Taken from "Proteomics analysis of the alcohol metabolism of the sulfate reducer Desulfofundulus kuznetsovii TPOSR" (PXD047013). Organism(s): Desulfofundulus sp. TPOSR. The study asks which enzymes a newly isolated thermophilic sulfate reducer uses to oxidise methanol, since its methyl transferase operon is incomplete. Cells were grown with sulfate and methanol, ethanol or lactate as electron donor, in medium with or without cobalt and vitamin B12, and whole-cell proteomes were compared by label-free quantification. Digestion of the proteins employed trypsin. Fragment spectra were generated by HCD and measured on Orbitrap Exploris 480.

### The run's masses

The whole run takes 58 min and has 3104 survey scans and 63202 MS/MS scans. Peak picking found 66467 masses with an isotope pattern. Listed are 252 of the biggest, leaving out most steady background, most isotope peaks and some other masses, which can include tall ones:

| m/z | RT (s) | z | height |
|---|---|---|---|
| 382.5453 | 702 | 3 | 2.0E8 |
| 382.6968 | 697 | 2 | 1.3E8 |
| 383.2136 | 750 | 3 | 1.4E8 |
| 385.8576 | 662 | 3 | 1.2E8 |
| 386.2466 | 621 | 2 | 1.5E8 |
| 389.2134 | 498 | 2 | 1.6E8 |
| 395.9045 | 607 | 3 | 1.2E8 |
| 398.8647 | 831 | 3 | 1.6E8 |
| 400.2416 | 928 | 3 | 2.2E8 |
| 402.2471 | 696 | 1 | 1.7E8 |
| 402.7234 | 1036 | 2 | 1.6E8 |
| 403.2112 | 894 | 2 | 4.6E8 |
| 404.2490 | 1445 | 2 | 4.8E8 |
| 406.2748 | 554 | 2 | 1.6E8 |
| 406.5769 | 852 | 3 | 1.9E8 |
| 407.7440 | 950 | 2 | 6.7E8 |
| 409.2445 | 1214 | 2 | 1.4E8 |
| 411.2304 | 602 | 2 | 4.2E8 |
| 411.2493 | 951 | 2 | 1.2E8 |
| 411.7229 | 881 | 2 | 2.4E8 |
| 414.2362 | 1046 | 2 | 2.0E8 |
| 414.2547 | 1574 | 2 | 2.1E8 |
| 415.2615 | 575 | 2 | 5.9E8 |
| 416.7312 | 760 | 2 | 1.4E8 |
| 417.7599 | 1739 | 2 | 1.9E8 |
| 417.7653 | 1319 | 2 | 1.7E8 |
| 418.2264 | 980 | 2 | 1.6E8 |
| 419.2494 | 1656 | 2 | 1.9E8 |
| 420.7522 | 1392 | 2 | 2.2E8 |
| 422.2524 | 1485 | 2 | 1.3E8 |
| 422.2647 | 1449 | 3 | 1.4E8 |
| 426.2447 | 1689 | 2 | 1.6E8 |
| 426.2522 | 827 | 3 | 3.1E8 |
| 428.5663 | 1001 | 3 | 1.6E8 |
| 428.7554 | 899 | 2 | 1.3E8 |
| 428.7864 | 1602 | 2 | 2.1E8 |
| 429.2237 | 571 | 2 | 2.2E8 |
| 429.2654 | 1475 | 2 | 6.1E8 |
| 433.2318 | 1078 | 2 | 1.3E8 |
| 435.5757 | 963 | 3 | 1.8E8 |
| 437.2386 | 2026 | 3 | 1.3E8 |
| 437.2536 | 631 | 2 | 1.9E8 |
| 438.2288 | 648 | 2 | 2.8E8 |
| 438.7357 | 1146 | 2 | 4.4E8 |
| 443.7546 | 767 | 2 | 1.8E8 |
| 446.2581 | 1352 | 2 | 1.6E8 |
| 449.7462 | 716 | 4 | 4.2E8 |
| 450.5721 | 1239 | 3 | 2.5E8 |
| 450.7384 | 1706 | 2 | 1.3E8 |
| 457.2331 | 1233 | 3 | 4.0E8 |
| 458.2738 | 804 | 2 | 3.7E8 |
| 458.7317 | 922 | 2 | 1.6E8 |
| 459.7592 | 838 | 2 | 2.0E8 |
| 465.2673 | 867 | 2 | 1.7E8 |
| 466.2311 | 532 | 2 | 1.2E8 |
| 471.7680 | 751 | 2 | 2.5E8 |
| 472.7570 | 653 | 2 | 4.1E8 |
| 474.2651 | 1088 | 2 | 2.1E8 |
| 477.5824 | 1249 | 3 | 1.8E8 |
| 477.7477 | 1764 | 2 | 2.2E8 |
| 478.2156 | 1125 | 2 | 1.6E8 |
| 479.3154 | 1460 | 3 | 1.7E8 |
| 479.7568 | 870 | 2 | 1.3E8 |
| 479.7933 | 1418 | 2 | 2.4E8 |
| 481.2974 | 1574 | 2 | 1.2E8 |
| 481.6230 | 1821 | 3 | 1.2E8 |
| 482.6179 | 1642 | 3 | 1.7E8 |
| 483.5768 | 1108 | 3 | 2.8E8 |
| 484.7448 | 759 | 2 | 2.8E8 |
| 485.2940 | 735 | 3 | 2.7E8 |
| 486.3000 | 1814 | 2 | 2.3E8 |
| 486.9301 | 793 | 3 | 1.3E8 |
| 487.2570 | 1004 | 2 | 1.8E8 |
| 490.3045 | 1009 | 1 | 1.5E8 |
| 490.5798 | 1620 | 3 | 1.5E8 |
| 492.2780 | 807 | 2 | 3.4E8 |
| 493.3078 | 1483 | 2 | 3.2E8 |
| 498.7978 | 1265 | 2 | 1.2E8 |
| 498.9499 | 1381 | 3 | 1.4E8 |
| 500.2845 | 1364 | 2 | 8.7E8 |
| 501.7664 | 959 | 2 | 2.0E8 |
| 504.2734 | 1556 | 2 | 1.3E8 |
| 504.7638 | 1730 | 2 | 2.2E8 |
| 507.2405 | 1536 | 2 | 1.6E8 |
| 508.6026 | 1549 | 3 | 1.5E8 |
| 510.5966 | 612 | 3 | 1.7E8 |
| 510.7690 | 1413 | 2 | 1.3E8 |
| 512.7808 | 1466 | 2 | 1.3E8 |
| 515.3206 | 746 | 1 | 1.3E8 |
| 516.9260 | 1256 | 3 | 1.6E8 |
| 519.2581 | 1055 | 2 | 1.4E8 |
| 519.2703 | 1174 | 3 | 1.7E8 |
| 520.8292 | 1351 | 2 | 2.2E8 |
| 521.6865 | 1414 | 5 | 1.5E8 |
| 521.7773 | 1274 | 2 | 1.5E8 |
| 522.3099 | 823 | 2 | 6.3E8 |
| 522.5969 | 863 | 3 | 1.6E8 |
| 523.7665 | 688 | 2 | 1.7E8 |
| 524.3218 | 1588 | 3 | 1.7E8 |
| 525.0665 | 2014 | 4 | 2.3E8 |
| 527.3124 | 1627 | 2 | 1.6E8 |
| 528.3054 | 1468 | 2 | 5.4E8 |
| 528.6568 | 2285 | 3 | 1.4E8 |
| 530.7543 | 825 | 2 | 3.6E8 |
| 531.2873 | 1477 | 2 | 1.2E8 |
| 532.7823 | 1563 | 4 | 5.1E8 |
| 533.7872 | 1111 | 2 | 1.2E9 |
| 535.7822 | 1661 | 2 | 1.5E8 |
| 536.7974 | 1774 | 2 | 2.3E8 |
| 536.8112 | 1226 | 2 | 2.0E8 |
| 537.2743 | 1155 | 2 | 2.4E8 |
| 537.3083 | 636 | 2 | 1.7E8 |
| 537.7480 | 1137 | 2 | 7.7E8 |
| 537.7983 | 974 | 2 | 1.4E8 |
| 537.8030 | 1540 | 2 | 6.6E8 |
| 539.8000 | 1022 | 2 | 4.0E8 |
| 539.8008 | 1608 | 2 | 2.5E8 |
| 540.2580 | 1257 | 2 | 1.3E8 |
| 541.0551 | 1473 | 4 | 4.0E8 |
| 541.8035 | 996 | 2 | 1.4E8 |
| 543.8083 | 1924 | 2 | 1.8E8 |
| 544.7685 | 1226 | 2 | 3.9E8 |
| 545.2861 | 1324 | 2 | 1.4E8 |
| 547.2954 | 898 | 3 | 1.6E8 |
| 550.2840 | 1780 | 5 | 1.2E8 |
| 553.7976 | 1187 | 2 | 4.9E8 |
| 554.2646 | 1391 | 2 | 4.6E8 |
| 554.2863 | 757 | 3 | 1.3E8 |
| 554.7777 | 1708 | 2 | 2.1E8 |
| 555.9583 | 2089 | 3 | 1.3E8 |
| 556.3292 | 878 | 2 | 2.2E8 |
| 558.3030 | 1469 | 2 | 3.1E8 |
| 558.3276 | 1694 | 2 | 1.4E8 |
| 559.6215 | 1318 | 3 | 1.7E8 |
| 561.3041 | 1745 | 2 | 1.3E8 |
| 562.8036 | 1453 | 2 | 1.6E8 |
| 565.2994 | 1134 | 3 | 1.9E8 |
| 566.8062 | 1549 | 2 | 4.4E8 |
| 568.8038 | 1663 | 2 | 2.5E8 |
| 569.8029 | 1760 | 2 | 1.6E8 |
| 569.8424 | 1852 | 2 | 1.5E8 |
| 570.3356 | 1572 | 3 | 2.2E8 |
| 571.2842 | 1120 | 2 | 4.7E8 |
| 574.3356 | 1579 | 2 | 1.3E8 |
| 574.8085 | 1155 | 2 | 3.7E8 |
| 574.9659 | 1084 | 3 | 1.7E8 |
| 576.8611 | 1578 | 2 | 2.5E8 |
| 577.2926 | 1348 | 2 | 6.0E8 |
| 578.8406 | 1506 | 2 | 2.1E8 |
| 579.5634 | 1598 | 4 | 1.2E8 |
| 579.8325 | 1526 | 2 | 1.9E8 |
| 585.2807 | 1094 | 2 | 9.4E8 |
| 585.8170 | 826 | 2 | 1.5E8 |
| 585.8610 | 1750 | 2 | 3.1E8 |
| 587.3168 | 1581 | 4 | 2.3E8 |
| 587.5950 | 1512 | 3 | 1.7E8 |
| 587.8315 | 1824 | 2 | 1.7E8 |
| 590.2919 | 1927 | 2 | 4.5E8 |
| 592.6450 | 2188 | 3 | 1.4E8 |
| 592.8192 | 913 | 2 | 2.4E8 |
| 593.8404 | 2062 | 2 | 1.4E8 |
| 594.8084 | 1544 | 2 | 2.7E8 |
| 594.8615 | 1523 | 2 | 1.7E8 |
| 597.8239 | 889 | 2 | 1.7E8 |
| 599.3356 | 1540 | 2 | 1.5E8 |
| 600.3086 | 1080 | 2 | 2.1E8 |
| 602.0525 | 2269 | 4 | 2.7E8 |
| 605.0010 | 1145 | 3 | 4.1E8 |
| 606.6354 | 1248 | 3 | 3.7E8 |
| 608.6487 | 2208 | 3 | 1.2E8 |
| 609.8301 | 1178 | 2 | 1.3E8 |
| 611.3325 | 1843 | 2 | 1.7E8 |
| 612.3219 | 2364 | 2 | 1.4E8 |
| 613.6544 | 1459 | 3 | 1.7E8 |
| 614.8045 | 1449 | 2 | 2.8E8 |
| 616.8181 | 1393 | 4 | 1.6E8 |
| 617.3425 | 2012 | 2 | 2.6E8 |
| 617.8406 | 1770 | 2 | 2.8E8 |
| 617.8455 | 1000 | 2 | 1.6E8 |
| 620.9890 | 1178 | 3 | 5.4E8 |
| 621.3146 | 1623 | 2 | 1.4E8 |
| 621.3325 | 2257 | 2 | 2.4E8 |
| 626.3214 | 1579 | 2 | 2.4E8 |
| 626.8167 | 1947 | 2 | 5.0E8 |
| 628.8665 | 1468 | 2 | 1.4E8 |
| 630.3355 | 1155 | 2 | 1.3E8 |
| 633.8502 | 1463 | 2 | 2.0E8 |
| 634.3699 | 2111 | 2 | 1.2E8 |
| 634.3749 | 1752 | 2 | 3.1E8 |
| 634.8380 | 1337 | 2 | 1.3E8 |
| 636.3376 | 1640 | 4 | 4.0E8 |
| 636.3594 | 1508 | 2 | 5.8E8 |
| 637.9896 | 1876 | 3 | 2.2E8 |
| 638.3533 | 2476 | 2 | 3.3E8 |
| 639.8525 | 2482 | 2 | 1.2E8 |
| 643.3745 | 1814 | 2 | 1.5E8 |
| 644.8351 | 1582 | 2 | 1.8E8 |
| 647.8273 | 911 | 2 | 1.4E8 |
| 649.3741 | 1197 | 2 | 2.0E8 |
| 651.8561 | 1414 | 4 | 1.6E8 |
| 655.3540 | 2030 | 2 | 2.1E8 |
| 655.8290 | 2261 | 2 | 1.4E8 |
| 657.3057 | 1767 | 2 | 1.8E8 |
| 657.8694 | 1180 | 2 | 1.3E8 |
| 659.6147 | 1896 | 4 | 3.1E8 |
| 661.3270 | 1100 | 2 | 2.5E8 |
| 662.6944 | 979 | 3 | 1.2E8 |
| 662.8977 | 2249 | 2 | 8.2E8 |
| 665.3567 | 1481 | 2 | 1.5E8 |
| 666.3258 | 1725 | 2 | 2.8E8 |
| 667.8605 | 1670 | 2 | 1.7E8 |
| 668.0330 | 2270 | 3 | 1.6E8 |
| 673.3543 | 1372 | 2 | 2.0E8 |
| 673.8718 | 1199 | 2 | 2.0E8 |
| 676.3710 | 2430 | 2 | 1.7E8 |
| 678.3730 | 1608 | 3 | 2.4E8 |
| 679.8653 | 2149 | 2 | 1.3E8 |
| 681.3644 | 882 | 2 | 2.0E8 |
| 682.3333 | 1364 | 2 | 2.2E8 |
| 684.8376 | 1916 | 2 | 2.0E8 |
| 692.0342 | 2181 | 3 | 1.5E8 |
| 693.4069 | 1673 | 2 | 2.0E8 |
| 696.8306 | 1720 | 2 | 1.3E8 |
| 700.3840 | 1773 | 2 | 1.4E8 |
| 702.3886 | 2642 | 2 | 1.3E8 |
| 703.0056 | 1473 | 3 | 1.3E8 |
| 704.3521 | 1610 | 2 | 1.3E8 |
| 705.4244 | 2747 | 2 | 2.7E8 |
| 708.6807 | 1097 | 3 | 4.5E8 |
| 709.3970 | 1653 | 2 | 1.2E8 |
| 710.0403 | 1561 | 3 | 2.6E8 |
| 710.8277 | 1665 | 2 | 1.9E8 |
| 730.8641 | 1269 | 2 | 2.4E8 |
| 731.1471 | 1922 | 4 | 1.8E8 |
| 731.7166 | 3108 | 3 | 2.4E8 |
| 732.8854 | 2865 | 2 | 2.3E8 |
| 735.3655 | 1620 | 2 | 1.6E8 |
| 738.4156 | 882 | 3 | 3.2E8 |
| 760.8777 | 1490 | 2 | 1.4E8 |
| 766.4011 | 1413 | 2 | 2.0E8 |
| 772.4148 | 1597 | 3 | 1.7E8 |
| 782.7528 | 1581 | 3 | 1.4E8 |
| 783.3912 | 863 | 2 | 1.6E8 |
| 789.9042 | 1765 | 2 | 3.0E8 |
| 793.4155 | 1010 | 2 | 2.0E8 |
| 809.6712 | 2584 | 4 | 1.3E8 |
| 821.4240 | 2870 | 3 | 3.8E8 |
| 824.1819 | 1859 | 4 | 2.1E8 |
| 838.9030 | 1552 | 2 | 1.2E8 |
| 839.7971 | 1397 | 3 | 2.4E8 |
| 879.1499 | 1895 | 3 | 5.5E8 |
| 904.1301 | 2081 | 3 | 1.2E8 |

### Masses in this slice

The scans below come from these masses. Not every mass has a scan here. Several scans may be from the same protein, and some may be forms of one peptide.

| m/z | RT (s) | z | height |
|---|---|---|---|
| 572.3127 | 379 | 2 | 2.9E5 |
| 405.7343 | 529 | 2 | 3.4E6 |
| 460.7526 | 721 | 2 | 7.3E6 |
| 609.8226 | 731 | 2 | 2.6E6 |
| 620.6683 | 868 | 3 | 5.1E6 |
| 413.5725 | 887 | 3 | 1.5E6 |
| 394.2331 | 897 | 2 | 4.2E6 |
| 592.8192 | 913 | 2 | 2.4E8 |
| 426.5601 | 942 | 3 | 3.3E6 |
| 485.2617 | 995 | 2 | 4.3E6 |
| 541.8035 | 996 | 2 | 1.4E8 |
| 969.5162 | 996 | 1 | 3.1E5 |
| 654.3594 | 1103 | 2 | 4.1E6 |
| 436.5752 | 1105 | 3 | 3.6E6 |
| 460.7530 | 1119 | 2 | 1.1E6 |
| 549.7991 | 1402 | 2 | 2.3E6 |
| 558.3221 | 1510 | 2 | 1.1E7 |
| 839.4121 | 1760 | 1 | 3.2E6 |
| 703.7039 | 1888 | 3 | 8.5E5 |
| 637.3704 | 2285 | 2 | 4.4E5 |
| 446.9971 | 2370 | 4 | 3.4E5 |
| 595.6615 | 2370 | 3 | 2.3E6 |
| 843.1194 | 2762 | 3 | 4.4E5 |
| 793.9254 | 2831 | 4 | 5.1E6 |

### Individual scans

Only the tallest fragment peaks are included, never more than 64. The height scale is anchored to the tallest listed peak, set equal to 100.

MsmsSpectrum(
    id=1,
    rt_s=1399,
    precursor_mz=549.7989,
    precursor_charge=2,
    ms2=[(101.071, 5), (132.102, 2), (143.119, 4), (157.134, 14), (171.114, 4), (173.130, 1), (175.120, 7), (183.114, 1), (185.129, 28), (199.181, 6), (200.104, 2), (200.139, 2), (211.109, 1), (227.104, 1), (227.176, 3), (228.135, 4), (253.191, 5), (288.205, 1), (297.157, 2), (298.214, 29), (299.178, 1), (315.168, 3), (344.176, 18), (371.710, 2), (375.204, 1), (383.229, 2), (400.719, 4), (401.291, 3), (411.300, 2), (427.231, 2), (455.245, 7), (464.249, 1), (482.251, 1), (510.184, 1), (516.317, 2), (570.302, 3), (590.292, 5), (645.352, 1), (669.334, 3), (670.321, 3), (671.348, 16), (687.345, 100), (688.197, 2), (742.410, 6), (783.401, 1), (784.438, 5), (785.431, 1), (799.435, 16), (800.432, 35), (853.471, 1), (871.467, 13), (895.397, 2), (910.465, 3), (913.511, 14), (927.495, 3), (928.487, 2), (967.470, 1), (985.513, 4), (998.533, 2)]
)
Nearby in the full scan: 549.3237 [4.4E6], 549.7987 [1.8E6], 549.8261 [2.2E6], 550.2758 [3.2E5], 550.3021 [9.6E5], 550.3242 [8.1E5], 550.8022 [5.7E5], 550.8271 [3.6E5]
Candidate: INSLTEH[Oxidation]LR
Estimated confidence: likely, 75%
Alternative assignments: none in contention
Ions assigned: y(1) (175.120); y(2) (288.205); y(4) (570.302); y(5) (671.348); y(6) (784.438); y(7) (871.467); y(8) (985.513); b(2) (228.135); b(3) (315.168); y(7)-H2O 2+ (427.231); b(2)-NH3 (211.109); b(3)-H2O (297.157); a(2) (200.139)

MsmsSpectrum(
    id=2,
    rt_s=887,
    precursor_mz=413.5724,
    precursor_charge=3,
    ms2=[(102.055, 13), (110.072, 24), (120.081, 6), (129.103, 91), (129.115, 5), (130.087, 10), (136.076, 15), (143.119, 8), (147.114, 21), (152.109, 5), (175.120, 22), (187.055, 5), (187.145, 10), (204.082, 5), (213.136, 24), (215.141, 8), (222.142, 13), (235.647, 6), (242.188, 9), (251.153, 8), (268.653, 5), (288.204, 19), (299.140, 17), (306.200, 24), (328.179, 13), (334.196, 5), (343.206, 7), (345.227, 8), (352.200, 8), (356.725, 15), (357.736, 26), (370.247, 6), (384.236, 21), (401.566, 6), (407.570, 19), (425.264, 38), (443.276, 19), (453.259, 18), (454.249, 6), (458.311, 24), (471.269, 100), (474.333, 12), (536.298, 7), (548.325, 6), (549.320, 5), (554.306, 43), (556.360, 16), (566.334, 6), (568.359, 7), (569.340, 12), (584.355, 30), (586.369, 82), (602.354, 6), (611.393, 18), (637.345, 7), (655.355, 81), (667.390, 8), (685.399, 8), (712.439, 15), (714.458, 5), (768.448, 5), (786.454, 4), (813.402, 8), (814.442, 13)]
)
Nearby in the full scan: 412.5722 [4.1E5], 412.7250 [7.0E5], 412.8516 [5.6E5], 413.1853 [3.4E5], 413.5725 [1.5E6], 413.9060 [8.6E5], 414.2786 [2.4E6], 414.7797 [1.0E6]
Candidate: RINSLTEHLR
Estimated confidence: near certain, 99%
Alternative assignments: none in contention
Ions assigned: y(1) (175.120); y(2) (288.204); y(3) (425.264); y(3) 2+ (213.136); y(4) (554.306); y(5) (655.355); y(5) 2+ (328.179); b(3) (384.236); b(4) (471.269); b(5) (584.355); b(6) (685.399); b(6) 2+ (343.206); b(7) (814.442); y(4)-H2O (536.298); y(4)-H2O 2+ (268.653); y(5)-H2O (637.345); b(4)-H2O (453.259); b(6)-H2O (667.390); b(6)-H2O 2+ (334.196); a(1) (129.115); a(4) (443.276); a(5) (556.360); a(7) (786.454); precursor-H2O 3+ (407.570); internal LT-CO (187.145); internal LT (215.141); internal HL (251.153); Imm-E (102.055); Imm-H (110.072)

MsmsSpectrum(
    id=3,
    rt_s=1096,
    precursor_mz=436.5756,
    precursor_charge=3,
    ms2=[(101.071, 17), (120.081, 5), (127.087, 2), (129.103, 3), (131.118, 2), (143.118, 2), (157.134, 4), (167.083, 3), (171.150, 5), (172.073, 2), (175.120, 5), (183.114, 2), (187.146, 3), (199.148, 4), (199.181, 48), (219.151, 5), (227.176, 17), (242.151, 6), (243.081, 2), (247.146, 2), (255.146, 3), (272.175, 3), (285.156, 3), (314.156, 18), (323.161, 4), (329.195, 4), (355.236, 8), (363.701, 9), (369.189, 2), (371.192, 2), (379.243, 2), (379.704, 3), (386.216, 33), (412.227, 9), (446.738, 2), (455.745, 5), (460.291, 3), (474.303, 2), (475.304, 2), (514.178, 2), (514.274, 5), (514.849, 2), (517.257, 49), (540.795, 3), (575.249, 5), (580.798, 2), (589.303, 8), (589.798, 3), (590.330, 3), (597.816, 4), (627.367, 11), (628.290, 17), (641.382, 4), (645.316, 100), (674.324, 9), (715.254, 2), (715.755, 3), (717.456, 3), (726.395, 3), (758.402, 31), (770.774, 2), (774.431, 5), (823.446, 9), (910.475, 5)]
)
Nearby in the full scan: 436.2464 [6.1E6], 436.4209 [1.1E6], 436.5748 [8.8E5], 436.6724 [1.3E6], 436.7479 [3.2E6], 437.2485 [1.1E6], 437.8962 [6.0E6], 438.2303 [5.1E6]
Candidate: INGLSPHEITAR
Estimated confidence: very likely, 90%
Alternative assignments: none in contention
Ions assigned: y(1) (175.120); y(4) (460.291); y(6) (726.395); y(6) 2+ (363.701); y(7) (823.446); y(7) 2+ (412.227); y(8) (910.475); y(8) 2+ (455.745); y(10) 2+ (540.795); y(11) 2+ (597.816); b(3) (285.156); y(3)-H2O (329.195); y(8)-H2O 2+ (446.738); y(11)-NH3 2+ (589.303)

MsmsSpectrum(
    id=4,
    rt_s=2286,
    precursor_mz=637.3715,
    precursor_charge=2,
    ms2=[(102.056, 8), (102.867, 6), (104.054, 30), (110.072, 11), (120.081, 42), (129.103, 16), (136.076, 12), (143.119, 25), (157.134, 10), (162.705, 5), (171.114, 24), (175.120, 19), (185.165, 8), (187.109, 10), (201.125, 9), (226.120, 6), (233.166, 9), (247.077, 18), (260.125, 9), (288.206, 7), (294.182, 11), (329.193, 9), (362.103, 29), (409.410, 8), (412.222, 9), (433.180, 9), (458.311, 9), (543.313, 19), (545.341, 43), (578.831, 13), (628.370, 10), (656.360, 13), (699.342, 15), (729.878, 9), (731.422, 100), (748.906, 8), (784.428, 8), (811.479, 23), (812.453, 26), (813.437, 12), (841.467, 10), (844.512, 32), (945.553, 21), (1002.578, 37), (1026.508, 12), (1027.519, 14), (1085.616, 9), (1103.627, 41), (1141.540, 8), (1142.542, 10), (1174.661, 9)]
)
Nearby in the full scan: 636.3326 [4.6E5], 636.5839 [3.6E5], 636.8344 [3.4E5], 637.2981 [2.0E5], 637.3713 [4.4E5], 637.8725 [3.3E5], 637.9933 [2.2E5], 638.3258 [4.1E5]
Candidate: VATGTLWSGILR
Estimated confidence: near certain, 99%
Alternative assignments: none in contention
Ions assigned: y(1) (175.120); y(2) (288.206); y(4) (458.311); y(5) (545.341); y(6) (731.422); y(7) (844.512); y(8) (945.553); y(9) (1002.578); y(10) (1103.627); y(11) (1174.661); b(2) (171.114); b(6) (543.313); y(10)-H2O (1085.616); y(11)-H2O 2+ (578.831); b(5)-H2O (412.222); a(2) (143.119); precursor-H2O 2+ (628.370); internal TGT (260.125)

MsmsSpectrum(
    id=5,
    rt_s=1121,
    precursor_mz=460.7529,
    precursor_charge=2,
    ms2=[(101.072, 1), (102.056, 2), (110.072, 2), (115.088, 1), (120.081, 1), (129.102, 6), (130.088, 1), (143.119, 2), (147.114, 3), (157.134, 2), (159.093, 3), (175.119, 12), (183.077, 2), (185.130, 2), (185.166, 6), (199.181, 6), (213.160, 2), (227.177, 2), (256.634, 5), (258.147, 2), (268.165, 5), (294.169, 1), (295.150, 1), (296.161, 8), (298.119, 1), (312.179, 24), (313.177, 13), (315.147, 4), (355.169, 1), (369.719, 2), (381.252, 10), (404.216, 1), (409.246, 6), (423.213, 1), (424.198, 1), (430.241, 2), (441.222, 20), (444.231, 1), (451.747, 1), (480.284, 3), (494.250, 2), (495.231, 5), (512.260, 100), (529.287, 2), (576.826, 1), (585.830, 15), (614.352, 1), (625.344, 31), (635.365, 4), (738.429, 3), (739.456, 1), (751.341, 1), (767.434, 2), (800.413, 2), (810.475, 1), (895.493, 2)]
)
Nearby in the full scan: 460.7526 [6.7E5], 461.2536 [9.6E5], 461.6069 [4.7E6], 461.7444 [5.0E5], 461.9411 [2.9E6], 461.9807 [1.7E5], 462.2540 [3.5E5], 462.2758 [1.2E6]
Candidate: [Gln->pyro-Glu]-QALIAEHR
Estimated confidence: near certain, 99%
Alternative assignments: none in contention
Ions assigned: y(1) (175.119); y(2) (312.179); y(3) (441.222); y(4) (512.260); y(4) 2+ (256.634); y(5) (625.344); y(5) 2+ (313.177); y(6) (738.429); y(6) 2+ (369.719); b(2) (183.077); b(3) (296.161); b(4) (409.246); b(5) (480.284); y(2)-H2O (294.169); y(2)-NH3 (295.150); y(3)-H2O (423.213); y(3)-NH3 (424.198); y(4)-H2O (494.250); y(4)-NH3 (495.231); a(3) (268.165); a(4) (381.252); precursor-H2O 2+ (451.747); internal AL-CO (157.134); internal AL (185.130); internal LI-CO (199.181); internal LI (227.177); Imm-Q (101.072); Imm-E (102.056); Imm-H (110.072)

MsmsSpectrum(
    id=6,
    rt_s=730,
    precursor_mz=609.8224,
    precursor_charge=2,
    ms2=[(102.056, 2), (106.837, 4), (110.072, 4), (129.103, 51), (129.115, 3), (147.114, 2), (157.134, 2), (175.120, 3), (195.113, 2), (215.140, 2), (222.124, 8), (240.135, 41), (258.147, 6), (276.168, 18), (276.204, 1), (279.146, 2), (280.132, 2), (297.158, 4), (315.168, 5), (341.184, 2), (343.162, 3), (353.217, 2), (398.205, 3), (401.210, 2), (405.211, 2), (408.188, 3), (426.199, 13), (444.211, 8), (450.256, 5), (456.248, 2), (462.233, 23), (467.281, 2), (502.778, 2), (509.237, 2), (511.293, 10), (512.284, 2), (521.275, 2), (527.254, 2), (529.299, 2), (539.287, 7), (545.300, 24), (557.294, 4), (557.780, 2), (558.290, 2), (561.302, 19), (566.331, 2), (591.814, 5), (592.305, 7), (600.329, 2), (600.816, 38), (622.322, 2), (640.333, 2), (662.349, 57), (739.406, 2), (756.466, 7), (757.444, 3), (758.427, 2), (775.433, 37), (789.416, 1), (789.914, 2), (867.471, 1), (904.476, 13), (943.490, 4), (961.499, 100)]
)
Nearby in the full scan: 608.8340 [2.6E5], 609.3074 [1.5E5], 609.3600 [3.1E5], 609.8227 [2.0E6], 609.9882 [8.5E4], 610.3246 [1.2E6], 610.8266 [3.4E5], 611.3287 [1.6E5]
Candidate: EKGEITVGETR
Estimated confidence: near certain, 99%
Alternative assignments: none in contention
Ions assigned: y(1) (175.120); y(2) (276.168); y(3) (405.211); y(4) (462.233); y(5) (561.302); y(6) (662.349); y(7) (775.433); y(8) (904.476); y(9) (961.499); y(10) 2+ (545.300); b(2) (258.147); b(3) (315.168); b(4) (444.211); b(5) (557.294); b(2)-H2O (240.135); b(3)-H2O (297.158); b(4)-H2O (426.199); b(5)-H2O (539.287); b(6)-H2O (640.333); b(7)-H2O (739.406); a(1) (102.056); a(5) (529.299); precursor-H2O 2+ (600.816); internal IT (215.140); Imm-R (129.115)

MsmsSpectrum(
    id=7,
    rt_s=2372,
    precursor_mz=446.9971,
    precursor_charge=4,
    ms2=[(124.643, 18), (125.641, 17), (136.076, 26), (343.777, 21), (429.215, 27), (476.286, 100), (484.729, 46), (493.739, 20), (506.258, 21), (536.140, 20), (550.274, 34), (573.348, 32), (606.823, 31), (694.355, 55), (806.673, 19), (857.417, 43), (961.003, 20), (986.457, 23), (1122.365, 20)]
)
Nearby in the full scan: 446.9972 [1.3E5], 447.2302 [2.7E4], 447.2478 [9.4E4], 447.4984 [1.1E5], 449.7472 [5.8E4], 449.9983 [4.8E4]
Candidate: KYALPLLEYFDREK
Estimated confidence: very likely, 90%
Alternative assignments: none in contention
Ions assigned: y(5) (694.355); y(6) (857.417); y(6) 2+ (429.215); y(7) (986.457); y(7) 2+ (493.739); y(8) 2+ (550.274); y(9) 2+ (606.823); b(4) (476.286); b(5) (573.348); y(7)-H2O 2+ (484.729); Imm-Y (136.076)

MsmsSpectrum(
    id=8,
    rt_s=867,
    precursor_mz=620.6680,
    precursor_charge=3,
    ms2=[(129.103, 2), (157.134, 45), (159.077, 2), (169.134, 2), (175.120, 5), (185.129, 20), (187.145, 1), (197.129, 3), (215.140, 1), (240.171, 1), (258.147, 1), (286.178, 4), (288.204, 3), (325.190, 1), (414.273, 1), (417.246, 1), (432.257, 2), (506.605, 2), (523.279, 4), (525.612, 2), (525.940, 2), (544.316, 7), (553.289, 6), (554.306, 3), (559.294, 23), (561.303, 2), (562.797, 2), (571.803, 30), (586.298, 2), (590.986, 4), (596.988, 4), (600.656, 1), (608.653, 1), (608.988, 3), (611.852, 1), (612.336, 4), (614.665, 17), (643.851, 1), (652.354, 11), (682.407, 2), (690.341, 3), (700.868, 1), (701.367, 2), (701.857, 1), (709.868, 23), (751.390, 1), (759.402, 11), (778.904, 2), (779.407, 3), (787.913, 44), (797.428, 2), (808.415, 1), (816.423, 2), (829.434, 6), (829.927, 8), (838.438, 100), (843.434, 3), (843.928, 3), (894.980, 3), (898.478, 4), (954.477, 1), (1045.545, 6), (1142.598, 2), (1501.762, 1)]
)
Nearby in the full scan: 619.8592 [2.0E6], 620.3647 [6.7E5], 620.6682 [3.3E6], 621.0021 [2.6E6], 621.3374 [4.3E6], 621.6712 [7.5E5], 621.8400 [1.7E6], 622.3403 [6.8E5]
Candidate: ALTGVDTDRLKEEKER
Estimated confidence: near certain, 99%
Alternative assignments: none in contention
Ions assigned: y(1) (175.120); y(3) (432.257); y(4) (561.303); y(5) (690.341); y(8) 2+ (544.316); y(10) 2+ (652.354); y(11) 2+ (709.868); y(12) 2+ (759.402); y(13) 2+ (787.913); y(13) 3+ (525.612); y(14) 2+ (838.438); y(14) 3+ (559.294); y(15) 2+ (894.980); y(15) 3+ (596.988); b(2) (185.129); b(3) (286.178); y(11)-H2O 2+ (700.868); y(13)-NH3 2+ (779.407); y(14)-H2O 2+ (829.434); y(14)-NH3 2+ (829.927); b(4)-H2O (325.190); a(2) (157.134); precursor-H2O 3+ (614.665); internal TG (159.077); internal LT-CO (187.145); internal LT (215.140); internal KE (258.147); y(11)-H2O 2+ isotope (701.367)
Probable second peptide in the scan: VPFTDKHELR (2+, m/z 621.34): b(2) (197.129); y(2) (288.204); y(3) (417.246); y(4) (554.306); y(5) (682.407); y(6) (797.428); y(7) (898.478); b(8) (954.477); y(8) (1045.545); y(9) (1142.598)

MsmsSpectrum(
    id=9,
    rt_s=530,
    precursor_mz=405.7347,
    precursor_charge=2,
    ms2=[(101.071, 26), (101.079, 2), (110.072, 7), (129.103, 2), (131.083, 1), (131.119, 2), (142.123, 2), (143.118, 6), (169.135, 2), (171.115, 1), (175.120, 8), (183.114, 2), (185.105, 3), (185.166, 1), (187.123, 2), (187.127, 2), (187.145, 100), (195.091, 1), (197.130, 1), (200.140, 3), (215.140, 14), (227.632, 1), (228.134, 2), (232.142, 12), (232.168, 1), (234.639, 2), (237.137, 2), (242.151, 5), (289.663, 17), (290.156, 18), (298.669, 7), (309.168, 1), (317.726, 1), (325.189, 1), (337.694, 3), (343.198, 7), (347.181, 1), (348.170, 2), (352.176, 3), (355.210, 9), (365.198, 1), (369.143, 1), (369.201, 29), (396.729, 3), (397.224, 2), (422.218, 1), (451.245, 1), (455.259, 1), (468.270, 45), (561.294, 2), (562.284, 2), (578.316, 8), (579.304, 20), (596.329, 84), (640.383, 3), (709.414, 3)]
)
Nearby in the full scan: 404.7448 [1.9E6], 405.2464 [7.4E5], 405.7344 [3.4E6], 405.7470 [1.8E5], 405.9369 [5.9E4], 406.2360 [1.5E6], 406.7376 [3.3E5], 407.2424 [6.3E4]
Candidate: TLQVHGR
Estimated confidence: near certain, 99%
Alternative assignments: none in contention
Ions assigned: y(1) (175.120); y(2) (232.142); y(3) (369.201); y(4) (468.270); y(4) 2+ (234.639); y(5) (596.329); y(5) 2+ (298.669); y(6) (709.414); y(6) 2+ (355.210); b(2) (215.140); b(3) (343.198); y(3)-NH3 (352.176); y(4)-NH3 (451.245); y(5)-NH3 (579.304); y(5)-NH3 2+ (290.156); b(2)-H2O (197.130); b(3)-H2O (325.189); a(2) (187.145); precursor-H2O 2+ (396.729); precursor-NH3 2+ (397.224); internal QV-CO (200.140); internal QV (228.134); internal VH (237.137); internal LQ (242.151); internal QVH (365.198); internal QVHG (422.218); Imm-Q (101.071); Imm-H (110.072)

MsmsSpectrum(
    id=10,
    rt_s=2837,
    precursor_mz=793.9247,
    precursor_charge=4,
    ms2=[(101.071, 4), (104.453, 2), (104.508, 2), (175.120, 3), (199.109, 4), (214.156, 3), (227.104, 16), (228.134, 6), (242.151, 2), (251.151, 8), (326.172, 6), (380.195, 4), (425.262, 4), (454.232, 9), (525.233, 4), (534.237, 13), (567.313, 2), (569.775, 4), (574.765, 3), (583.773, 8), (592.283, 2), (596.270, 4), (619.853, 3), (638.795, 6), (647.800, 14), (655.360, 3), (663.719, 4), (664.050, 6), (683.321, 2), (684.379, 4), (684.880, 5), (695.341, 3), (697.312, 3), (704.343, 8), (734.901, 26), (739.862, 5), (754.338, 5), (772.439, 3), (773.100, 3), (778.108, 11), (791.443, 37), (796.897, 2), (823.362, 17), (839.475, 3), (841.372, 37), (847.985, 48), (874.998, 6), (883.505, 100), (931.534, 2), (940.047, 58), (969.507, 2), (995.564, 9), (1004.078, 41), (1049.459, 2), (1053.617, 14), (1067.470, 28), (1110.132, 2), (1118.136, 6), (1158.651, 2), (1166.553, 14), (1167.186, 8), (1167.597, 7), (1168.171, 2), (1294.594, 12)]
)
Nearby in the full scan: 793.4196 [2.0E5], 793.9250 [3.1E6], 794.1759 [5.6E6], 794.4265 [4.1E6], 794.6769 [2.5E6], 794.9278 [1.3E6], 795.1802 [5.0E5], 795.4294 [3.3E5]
Candidate: unidentified

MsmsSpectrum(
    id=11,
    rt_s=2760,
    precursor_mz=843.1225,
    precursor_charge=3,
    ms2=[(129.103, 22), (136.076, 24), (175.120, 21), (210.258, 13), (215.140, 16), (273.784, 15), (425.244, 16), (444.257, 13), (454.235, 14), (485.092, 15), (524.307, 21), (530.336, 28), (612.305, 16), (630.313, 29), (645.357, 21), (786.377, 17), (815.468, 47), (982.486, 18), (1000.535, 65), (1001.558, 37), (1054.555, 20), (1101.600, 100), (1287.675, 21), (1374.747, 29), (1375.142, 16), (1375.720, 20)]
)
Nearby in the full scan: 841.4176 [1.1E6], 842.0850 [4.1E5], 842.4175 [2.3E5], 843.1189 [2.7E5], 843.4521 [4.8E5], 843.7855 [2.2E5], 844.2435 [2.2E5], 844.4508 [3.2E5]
Candidate: GTTLEGAPVVEVSSVTGQGLDELLR
Estimated confidence: very likely, 90%
Alternative assignments: none in contention
Ions assigned: y(1) (175.120); y(4) (530.336); y(5) (645.357); y(7) (815.468); y(9) (1000.535); y(10) (1101.600); y(12) (1287.675); y(13) (1374.747); b(7) (630.313); b(11) (1054.555); b(7)-H2O (612.305); internal TL (215.140); internal PVVE (425.244)

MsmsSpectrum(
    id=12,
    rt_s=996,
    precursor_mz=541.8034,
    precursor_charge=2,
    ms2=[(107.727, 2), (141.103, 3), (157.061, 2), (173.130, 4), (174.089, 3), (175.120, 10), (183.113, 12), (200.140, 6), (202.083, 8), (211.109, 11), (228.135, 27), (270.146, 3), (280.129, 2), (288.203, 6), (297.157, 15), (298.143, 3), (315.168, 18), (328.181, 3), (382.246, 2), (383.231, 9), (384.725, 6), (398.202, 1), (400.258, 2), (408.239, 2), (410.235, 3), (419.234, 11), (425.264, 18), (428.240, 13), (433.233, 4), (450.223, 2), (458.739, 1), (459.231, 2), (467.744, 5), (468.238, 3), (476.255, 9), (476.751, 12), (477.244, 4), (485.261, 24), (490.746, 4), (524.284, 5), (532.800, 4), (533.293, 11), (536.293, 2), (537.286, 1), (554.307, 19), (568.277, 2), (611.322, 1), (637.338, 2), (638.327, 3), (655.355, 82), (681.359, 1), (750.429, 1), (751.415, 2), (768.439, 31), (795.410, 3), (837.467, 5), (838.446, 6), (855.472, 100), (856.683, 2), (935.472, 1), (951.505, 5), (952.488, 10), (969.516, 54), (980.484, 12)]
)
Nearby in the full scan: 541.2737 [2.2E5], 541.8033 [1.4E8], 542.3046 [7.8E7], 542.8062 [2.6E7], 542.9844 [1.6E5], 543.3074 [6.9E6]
Against scan 2, the neutral mass is about 156.10 Da lighter. Recurring here: scan 2's y(1), y(2), y(3), y(4), y(5) and y(5) 2+. Shifted by that mass: that scan's b(3) to 228.135 (b(2) here), b(4) to 315.168 (b(3) here).
Candidate: INSLTEHLR
Estimated confidence: near certain, 99%
Alternative assignments: none in contention
Ions assigned: y(1) (175.120); y(2) (288.203); y(3) (425.264); y(4) (554.307); y(5) (655.355); y(5) 2+ (328.181); y(6) (768.439); y(6) 2+ (384.725); y(7) (855.472); y(7) 2+ (428.240); y(8) (969.516); y(8) 2+ (485.261); b(2) (228.135); b(3) (315.168); b(7) (795.410); b(7) 2+ (398.202); y(3)-NH3 (408.239); y(4)-H2O (536.293); y(4)-NH3 (537.286); y(5)-H2O (637.338); y(5)-NH3 (638.327); y(6)-H2O (750.429); y(6)-NH3 (751.415); y(7)-H2O (837.467); y(7)-NH3 (838.446); y(7)-H2O 2+ (419.234); y(8)-H2O (951.505); y(8)-NH3 (952.488); y(8)-H2O 2+ (476.255); y(8)-NH3 2+ (476.751); b(2)-NH3 (211.109); b(3)-H2O (297.157); b(3)-NH3 (298.143); a(2) (200.140); precursor-H2O 2+ (532.800); precursor-NH3 2+ (533.293); internal NS-CO (174.089); internal NS (202.083)

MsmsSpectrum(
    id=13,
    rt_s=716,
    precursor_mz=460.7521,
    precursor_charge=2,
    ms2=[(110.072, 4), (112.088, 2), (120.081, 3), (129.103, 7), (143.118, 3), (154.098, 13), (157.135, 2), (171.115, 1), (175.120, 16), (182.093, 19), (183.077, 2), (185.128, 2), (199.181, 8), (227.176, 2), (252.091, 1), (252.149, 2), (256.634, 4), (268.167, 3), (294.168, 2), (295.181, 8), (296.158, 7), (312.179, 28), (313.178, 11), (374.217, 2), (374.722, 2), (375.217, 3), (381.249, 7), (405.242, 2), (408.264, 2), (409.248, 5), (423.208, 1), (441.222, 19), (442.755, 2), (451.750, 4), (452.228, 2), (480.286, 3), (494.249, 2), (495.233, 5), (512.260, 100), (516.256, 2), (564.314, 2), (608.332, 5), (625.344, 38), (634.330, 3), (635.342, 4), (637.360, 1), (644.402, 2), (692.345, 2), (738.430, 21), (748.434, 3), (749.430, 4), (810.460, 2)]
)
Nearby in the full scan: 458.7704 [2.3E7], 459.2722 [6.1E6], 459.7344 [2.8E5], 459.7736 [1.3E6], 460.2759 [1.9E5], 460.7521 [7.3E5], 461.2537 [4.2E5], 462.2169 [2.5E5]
Same precursor as scan 5, but 7 min earlier. The peaks in common include that scan's y(1), y(2), y(3), y(4), y(4) 2+, y(5), y(5) 2+ and y(6).
Candidate: [Gln->pyro-Glu]-QALIAEHR
Estimated confidence: near certain, 99%
Alternative assignments: none in contention
Ions assigned: y(1) (175.120); y(2) (312.179); y(3) (441.222); y(4) (512.260); y(4) 2+ (256.634); y(5) (625.344); y(5) 2+ (313.178); y(6) (738.430); y(7) 2+ (405.242); b(2) (183.077); b(3) (296.158); b(4) (409.248); b(5) (480.286); y(2)-H2O (294.168); y(3)-H2O (423.208); y(4)-H2O (494.249); y(4)-NH3 (495.233); a(3) (268.167); a(4) (381.249); precursor-H2O 2+ (451.750); internal AL-CO (157.135); internal AL (185.128); internal LI-CO (199.181); internal LI (227.176); Imm-H (110.072); Imm-R-NH3 (112.088)

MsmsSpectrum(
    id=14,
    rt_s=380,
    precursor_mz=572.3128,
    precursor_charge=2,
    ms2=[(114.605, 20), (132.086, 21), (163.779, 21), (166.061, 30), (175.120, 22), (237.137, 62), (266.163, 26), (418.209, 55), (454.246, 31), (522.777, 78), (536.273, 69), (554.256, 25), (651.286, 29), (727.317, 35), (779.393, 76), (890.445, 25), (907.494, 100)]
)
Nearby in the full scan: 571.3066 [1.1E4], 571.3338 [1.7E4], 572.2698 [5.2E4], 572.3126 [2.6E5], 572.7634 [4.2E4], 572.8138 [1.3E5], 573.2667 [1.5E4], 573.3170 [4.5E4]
Candidate: VHKKDHHSR
Estimated confidence: near certain, 99%
Alternative assignments: none in contention
Ions assigned: y(1) (175.120); y(4) (536.273); y(5) (651.286); y(6) (779.393); y(7) (907.494); y(7) 2+ (454.246); y(8) 2+ (522.777); b(2) (237.137); y(7)-NH3 (890.445); internal HK (266.163)

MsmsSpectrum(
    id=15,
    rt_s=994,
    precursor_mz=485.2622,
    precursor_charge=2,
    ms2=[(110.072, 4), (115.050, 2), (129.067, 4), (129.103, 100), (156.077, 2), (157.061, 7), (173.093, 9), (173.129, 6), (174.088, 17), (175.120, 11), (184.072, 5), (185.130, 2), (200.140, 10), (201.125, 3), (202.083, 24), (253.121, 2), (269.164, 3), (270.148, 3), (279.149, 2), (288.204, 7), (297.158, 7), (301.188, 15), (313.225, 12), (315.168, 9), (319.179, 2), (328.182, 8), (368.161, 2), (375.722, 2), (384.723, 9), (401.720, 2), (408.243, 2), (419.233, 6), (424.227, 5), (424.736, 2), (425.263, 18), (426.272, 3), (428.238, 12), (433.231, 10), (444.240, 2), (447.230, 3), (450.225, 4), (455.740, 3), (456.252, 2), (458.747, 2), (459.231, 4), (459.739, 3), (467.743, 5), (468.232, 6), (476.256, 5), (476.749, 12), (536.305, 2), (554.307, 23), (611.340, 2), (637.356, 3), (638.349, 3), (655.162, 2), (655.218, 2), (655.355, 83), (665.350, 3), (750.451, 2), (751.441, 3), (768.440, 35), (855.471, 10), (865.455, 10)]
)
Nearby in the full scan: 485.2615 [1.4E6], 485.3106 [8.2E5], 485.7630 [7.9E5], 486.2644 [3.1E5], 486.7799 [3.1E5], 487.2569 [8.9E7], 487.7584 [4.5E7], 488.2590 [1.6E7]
Relative to scan 12, the neutral mass is about 113.08 Da lighter. The two peak together, so the shorter may have broken off the longer in the ion source. The peaks in common include that scan's y(3), y(4), y(5), y(5) 2+, y(6), y(6) 2+, y(7) and y(7) 2+. Shifted by that mass: scan 12's b(3) to 202.083 (b(2) here).
Candidate: NSLTEHLR
Estimated confidence: near certain, 99%
Alternative assignments: none in contention
Ions assigned: y(1) (175.120); y(2) (288.204); y(3) (425.263); y(4) (554.307); y(5) (655.355); y(5) 2+ (328.182); y(6) (768.440); y(6) 2+ (384.723); y(7) (855.471); y(7) 2+ (428.238); b(2) (202.083); b(3) (315.168); y(5)-H2O 2+ (319.179); y(6)-H2O 2+ (375.722); y(7)-H2O 2+ (419.233); b(2)-H2O (184.072); b(3)-H2O (297.158); a(2) (174.088); precursor-H2O 2+ (476.256); precursor-NH3 2+ (476.749); internal SL-CO (173.129); internal SL (201.125); internal TEH (368.161); Imm-H (110.072)

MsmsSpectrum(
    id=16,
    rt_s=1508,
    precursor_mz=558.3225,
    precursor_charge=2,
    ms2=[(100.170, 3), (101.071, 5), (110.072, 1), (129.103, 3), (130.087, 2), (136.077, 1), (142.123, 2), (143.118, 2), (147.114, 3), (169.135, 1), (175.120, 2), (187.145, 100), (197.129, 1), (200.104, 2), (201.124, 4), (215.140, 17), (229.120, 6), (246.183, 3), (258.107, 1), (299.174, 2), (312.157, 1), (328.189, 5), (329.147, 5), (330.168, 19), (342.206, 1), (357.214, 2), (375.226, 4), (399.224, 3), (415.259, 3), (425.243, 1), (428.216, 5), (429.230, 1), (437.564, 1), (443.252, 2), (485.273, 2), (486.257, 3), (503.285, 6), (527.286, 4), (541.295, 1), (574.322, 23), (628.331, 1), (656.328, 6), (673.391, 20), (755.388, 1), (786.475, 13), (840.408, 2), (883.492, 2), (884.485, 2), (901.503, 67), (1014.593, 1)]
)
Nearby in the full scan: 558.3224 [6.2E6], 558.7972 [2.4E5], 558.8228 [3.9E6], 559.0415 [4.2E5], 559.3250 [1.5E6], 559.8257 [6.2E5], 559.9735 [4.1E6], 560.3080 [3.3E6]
Candidate: TIDLVAQEVK
Estimated confidence: near certain, 99%
Alternative assignments: none in contention
Ions assigned: y(1) (147.114); y(2) (246.183); y(3) (375.226); y(4) (503.285); y(5) (574.322); y(6) (673.391); y(7) (786.475); y(8) (901.503); y(9) (1014.593); b(2) (215.140); b(3) (330.168); b(4) (443.252); y(1)-H2O (129.103); y(1)-NH3 (130.087); y(3)-H2O (357.214); y(4)-H2O (485.273); y(4)-NH3 (486.257); y(8)-H2O (883.492); y(8)-NH3 (884.485); b(2)-H2O (197.129); b(3)-H2O (312.157); b(4)-H2O (425.243); a(2) (187.145); a(4) (415.259); internal AQ (200.104); internal ID-CO (201.124); internal ID (229.120); internal VAQ (299.174); internal DLV (328.189); internal AQE (329.147); internal IDL (342.206); internal DLVA (399.224); internal VAQE (428.216); Imm-Q (101.071)

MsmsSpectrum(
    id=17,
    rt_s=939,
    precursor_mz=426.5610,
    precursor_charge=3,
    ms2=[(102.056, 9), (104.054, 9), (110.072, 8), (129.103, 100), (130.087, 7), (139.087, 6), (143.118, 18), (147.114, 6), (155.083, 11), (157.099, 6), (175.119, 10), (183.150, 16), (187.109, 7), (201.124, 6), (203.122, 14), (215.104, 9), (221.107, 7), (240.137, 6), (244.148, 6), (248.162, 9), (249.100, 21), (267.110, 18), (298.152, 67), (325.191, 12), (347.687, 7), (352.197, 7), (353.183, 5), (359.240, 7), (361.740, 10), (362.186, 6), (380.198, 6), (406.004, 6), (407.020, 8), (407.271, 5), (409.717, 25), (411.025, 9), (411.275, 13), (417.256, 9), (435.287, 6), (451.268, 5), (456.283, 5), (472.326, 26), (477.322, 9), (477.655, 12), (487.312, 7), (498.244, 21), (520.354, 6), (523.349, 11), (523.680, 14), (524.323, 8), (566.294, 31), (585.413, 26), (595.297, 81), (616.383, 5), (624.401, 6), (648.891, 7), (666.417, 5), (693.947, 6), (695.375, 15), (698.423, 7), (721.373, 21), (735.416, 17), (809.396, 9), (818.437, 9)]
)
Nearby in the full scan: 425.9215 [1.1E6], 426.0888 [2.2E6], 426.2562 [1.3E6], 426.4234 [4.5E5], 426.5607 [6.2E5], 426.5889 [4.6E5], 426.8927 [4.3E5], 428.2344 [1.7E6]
Candidate: QAGIVDVPGHER
Estimated confidence: very likely, 90%
Alternative assignments: none in contention
Ions assigned: y(1) (175.119); y(4) (498.244); y(5) (595.297); y(5) 2+ (298.152); y(6) 2+ (347.687); y(7) (809.396); b(4)-H2O (352.197); b(4)-NH3 (353.183); b(5)-H2O (451.268); b(6)-H2O (566.294); Imm-E (102.056); Imm-H (110.072)

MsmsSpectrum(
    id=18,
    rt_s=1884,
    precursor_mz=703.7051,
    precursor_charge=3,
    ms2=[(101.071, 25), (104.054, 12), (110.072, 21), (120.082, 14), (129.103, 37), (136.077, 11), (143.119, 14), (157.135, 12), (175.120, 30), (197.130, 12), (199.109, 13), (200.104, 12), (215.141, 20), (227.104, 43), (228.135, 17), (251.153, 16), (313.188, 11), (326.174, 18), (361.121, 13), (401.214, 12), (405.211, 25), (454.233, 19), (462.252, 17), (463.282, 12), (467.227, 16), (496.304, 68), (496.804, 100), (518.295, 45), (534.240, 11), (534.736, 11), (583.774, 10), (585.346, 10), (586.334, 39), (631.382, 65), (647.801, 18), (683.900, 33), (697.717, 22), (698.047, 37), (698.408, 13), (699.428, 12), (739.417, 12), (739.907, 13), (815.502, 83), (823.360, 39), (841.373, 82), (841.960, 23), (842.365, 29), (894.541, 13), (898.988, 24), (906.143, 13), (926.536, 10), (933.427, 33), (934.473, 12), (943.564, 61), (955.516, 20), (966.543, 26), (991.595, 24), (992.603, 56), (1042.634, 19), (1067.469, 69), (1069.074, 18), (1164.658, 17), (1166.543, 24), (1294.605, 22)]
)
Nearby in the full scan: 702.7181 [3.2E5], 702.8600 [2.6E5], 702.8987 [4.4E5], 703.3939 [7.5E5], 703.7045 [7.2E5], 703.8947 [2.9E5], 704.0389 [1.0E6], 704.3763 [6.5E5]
Candidate: no confident match

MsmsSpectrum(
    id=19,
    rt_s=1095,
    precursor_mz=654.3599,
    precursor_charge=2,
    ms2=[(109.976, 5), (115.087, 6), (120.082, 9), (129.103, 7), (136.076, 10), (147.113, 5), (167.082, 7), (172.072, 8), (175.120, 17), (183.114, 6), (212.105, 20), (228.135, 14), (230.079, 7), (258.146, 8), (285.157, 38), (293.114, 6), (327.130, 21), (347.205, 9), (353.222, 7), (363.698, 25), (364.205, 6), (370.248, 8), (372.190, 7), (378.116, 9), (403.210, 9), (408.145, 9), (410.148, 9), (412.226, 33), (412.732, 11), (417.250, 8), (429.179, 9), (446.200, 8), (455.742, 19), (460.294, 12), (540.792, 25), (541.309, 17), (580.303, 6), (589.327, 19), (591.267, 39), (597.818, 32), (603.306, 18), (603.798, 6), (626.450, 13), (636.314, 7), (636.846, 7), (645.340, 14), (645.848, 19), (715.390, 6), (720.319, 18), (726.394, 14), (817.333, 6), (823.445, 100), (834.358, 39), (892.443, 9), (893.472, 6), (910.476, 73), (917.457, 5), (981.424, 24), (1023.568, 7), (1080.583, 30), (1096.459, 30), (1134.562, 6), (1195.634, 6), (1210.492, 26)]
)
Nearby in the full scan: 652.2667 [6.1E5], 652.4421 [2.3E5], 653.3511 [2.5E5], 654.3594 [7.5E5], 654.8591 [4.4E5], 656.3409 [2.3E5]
Same neutral mass as scan 3, at another charge and at about the same time. The peaks in common include scan 3's y(6), y(6) 2+, y(7), y(7) 2+, y(8), y(8) 2+, y(10) 2+ and y(11) 2+.
Candidate: INGLSPHEITAR
Estimated confidence: near certain, 99%
Alternative assignments: none in contention
Ions assigned: y(1) (175.120); y(3) (347.205); y(4) (460.294); y(5) (589.327); y(6) (726.394); y(6) 2+ (363.698); y(7) (823.445); y(7) 2+ (412.226); y(8) (910.476); y(8) 2+ (455.742); y(9) (1023.568); y(10) (1080.583); y(10) 2+ (540.792); y(11) 2+ (597.818); b(2) (228.135); b(3) (285.157); precursor-NH3 2+ (645.848); internal NG (172.072); internal GLS (258.146); internal NGLS (372.190)

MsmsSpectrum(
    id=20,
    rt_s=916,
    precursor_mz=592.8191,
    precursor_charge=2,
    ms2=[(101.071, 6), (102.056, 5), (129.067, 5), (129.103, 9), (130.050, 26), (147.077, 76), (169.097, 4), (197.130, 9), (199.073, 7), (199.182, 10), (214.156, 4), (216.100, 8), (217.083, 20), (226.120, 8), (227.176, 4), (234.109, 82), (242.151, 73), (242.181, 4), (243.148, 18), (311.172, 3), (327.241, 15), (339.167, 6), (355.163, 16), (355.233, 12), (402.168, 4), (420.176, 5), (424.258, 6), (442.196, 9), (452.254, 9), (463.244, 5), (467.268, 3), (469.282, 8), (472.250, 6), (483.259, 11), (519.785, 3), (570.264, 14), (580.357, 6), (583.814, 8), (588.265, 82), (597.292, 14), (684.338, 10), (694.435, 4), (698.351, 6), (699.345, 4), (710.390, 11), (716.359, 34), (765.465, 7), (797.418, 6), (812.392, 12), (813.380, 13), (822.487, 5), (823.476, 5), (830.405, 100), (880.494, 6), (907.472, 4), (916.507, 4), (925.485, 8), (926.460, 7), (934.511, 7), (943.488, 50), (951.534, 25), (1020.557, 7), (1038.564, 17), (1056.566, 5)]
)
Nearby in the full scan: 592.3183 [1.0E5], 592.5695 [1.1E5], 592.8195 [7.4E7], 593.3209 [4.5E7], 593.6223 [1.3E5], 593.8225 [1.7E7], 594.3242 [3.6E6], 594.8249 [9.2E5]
Candidate: AGLLNKPAGESQ
Estimated confidence: near certain, 99%
Alternative assignments: none in contention
Ions assigned: y(1) (147.077); y(2) (234.109); y(4) (420.176); y(6) (588.265); y(7) (716.359); y(8) (830.405); y(9) (943.488); y(9) 2+ (472.250); y(10) (1056.566); b(2) (129.067); b(3) (242.151); b(4) (355.233); b(5) (469.282); b(7) (694.435); b(8) (765.465); b(9) (822.487); b(10) (951.534); b(11) (1038.564); b(11) 2+ (519.785); y(1)-NH3 (130.050); y(2)-H2O (216.100); y(2)-NH3 (217.083); y(4)-H2O (402.168); y(7)-H2O (698.351); y(8)-H2O (812.392); y(8)-NH3 (813.380); y(9)-H2O (925.485); y(9)-NH3 (926.460); y(9)-H2O 2+ (463.244); b(5)-NH3 (452.254); b(10)-NH3 (934.511); b(10)-H2O 2+ (467.268); b(11)-H2O (1020.557); a(2) (101.071); a(3) (214.156); a(4) (327.241); precursor-H2O 2+ (583.814); internal PA (169.097); internal LL-CO (199.182); internal PAG (226.120); internal LL (227.176); internal NK (243.148); internal PAGE (355.163); internal PAGES (442.196); Imm-E (102.056)

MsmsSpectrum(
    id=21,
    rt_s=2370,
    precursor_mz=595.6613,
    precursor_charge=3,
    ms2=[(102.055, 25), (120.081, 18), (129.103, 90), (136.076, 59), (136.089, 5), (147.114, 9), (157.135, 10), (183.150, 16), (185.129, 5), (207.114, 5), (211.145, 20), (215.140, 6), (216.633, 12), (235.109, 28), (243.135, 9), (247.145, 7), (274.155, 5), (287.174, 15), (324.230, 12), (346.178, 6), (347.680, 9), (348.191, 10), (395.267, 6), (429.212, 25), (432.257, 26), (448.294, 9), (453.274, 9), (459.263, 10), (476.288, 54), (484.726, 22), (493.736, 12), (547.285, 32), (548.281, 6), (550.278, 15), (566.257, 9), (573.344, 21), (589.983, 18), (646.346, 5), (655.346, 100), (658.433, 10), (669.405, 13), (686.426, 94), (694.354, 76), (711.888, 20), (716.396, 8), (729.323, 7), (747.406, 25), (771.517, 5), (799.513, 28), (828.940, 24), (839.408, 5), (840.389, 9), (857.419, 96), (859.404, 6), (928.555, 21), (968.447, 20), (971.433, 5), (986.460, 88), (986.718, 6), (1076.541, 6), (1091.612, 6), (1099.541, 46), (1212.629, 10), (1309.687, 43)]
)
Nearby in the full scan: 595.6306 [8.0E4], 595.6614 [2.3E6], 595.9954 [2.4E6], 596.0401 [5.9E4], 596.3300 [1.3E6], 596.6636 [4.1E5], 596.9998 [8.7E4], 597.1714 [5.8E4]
Same neutral mass as scan 7, at another charge and at about the same time. Recurring here: that scan's b(4), b(5), y(5), y(6), y(6) 2+, y(7), y(7) 2+ and y(8) 2+.
Candidate: KYALPLLEYFDREK
Estimated confidence: near certain, 99%
Alternative assignments: none in contention
Ions assigned: y(1) (147.114); y(3) (432.257); y(3) 2+ (216.633); y(4) (547.285); y(5) (694.354); y(5) 2+ (347.680); y(6) (857.419); y(6) 2+ (429.212); y(7) (986.460); y(7) 2+ (493.736); y(8) (1099.541); y(8) 2+ (550.278); y(9) (1212.629); y(10) (1309.687); y(10) 2+ (655.346); y(11) 2+ (711.888); y(12) 2+ (747.406); y(13) 2+ (828.940); b(4) (476.288); b(5) (573.344); b(5) 2+ (287.174); b(6) (686.426); b(7) (799.513); b(8) (928.555); b(9) (1091.612); y(1)-H2O (129.103); y(6)-H2O (839.408); y(6)-NH3 (840.389); y(7)-H2O (968.447); y(7)-H2O 2+ (484.726); y(10)-H2O 2+ (646.346); b(2)-H2O (274.155); b(3)-NH3 (346.178); b(4)-NH3 (459.263); b(6)-NH3 (669.405); a(4) (448.294); a(6) (658.433); a(7) (771.517); precursor-NH3 3+ (589.983); internal AL-CO (157.135); internal LP-CO (183.150); internal AL (185.129); internal YA-CO (207.114); internal LP (211.145); internal LE-CO (215.140); internal YA (235.109); internal LE (243.135); internal LPL (324.230); internal YAL (348.191); internal ALPL (395.267); internal PLLE (453.274); Imm-E (102.055); Imm-F (120.081); Imm-Y (136.076)

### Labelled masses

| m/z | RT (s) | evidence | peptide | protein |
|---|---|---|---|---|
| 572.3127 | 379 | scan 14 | VHKKDHHSR | rpsO |
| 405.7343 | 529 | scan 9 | TLQVHGR | Selenocysteine-specific elongation factor (A0A1M6J5V9) |
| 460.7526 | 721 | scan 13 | [Gln->pyro-Glu]-QALIAEHR | rpsO |
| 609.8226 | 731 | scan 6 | EKGEITVGETR | Selenocysteine-specific elongation factor (A0A1M6J5V9) |
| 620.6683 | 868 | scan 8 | ALTGVDTDRLKEEKER | Selenocysteine-specific elongation factor (A0A1M6J5V9) |
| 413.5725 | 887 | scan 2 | RINSLTEHLR | rpsO |
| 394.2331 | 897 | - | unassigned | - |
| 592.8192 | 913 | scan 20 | AGLLNKPAGESQ | rpsP |
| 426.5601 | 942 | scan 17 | QAGIVDVPGHER | Selenocysteine-specific elongation factor (A0A1M6J5V9) |
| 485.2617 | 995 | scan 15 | NSLTEHLR | rpsO |
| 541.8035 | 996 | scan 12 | INSLTEHLR | rpsO |
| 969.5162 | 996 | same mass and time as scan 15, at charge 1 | NSLTEHLR | rpsO |
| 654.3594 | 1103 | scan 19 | INGLSPHEITAR | Branched-chain amino acid transport system ATP-binding protein (A0A1M6AEB3) |
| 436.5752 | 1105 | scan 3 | INGLSPHEITAR | Branched-chain amino acid transport system ATP-binding protein (A0A1M6AEB3) |
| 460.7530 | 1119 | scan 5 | [Gln->pyro-Glu]-QALIAEHR | rpsO |
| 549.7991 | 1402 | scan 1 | INSLTEH[Oxidation]LR (uncertain) | rpsO, if the peptide is right |
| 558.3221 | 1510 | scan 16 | TIDLVAQEVK | Selenocysteine-specific elongation factor (A0A1M6J5V9) |
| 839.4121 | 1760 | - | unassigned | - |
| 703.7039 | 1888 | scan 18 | unassigned | - |
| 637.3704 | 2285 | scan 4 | VATGTLWSGILR | Selenocysteine-specific elongation factor (A0A1M6J5V9) |
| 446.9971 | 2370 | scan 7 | KYALPLLEYFDREK | Selenocysteine-specific elongation factor (A0A1M6J5V9) |
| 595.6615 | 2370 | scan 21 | KYALPLLEYFDREK | Selenocysteine-specific elongation factor (A0A1M6J5V9) |
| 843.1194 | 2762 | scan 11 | GTTLEGAPVVEVSSVTGQGLDELLR | Selenocysteine-specific elongation factor (A0A1M6J5V9) |
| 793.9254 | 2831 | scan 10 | unassigned | - |

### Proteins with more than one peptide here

- Scans 2, 5, 12, 13, 14 and 15: 5 peptides of Small ribosomal subunit protein uS15 (rpsO, A0A1M6B5L7, Desulfofundulus thermosubterraneus). These scans cover residues 9-16 and 35-53 of its 89 residues. Scan 1 may belong here too.
- Scans 4, 6, 7, 8, 9, 11, 16, 17 and 21: 8 peptides of Selenocysteine-specific elongation factor (SAMN02745219_02517, A0A1M6J5V9, Desulfofundulus thermosubterraneus). These scans cover residues 22-37, 55-66, 138-172, 196-207, 225-231, 590-600 and 608-621 of its 642 residues.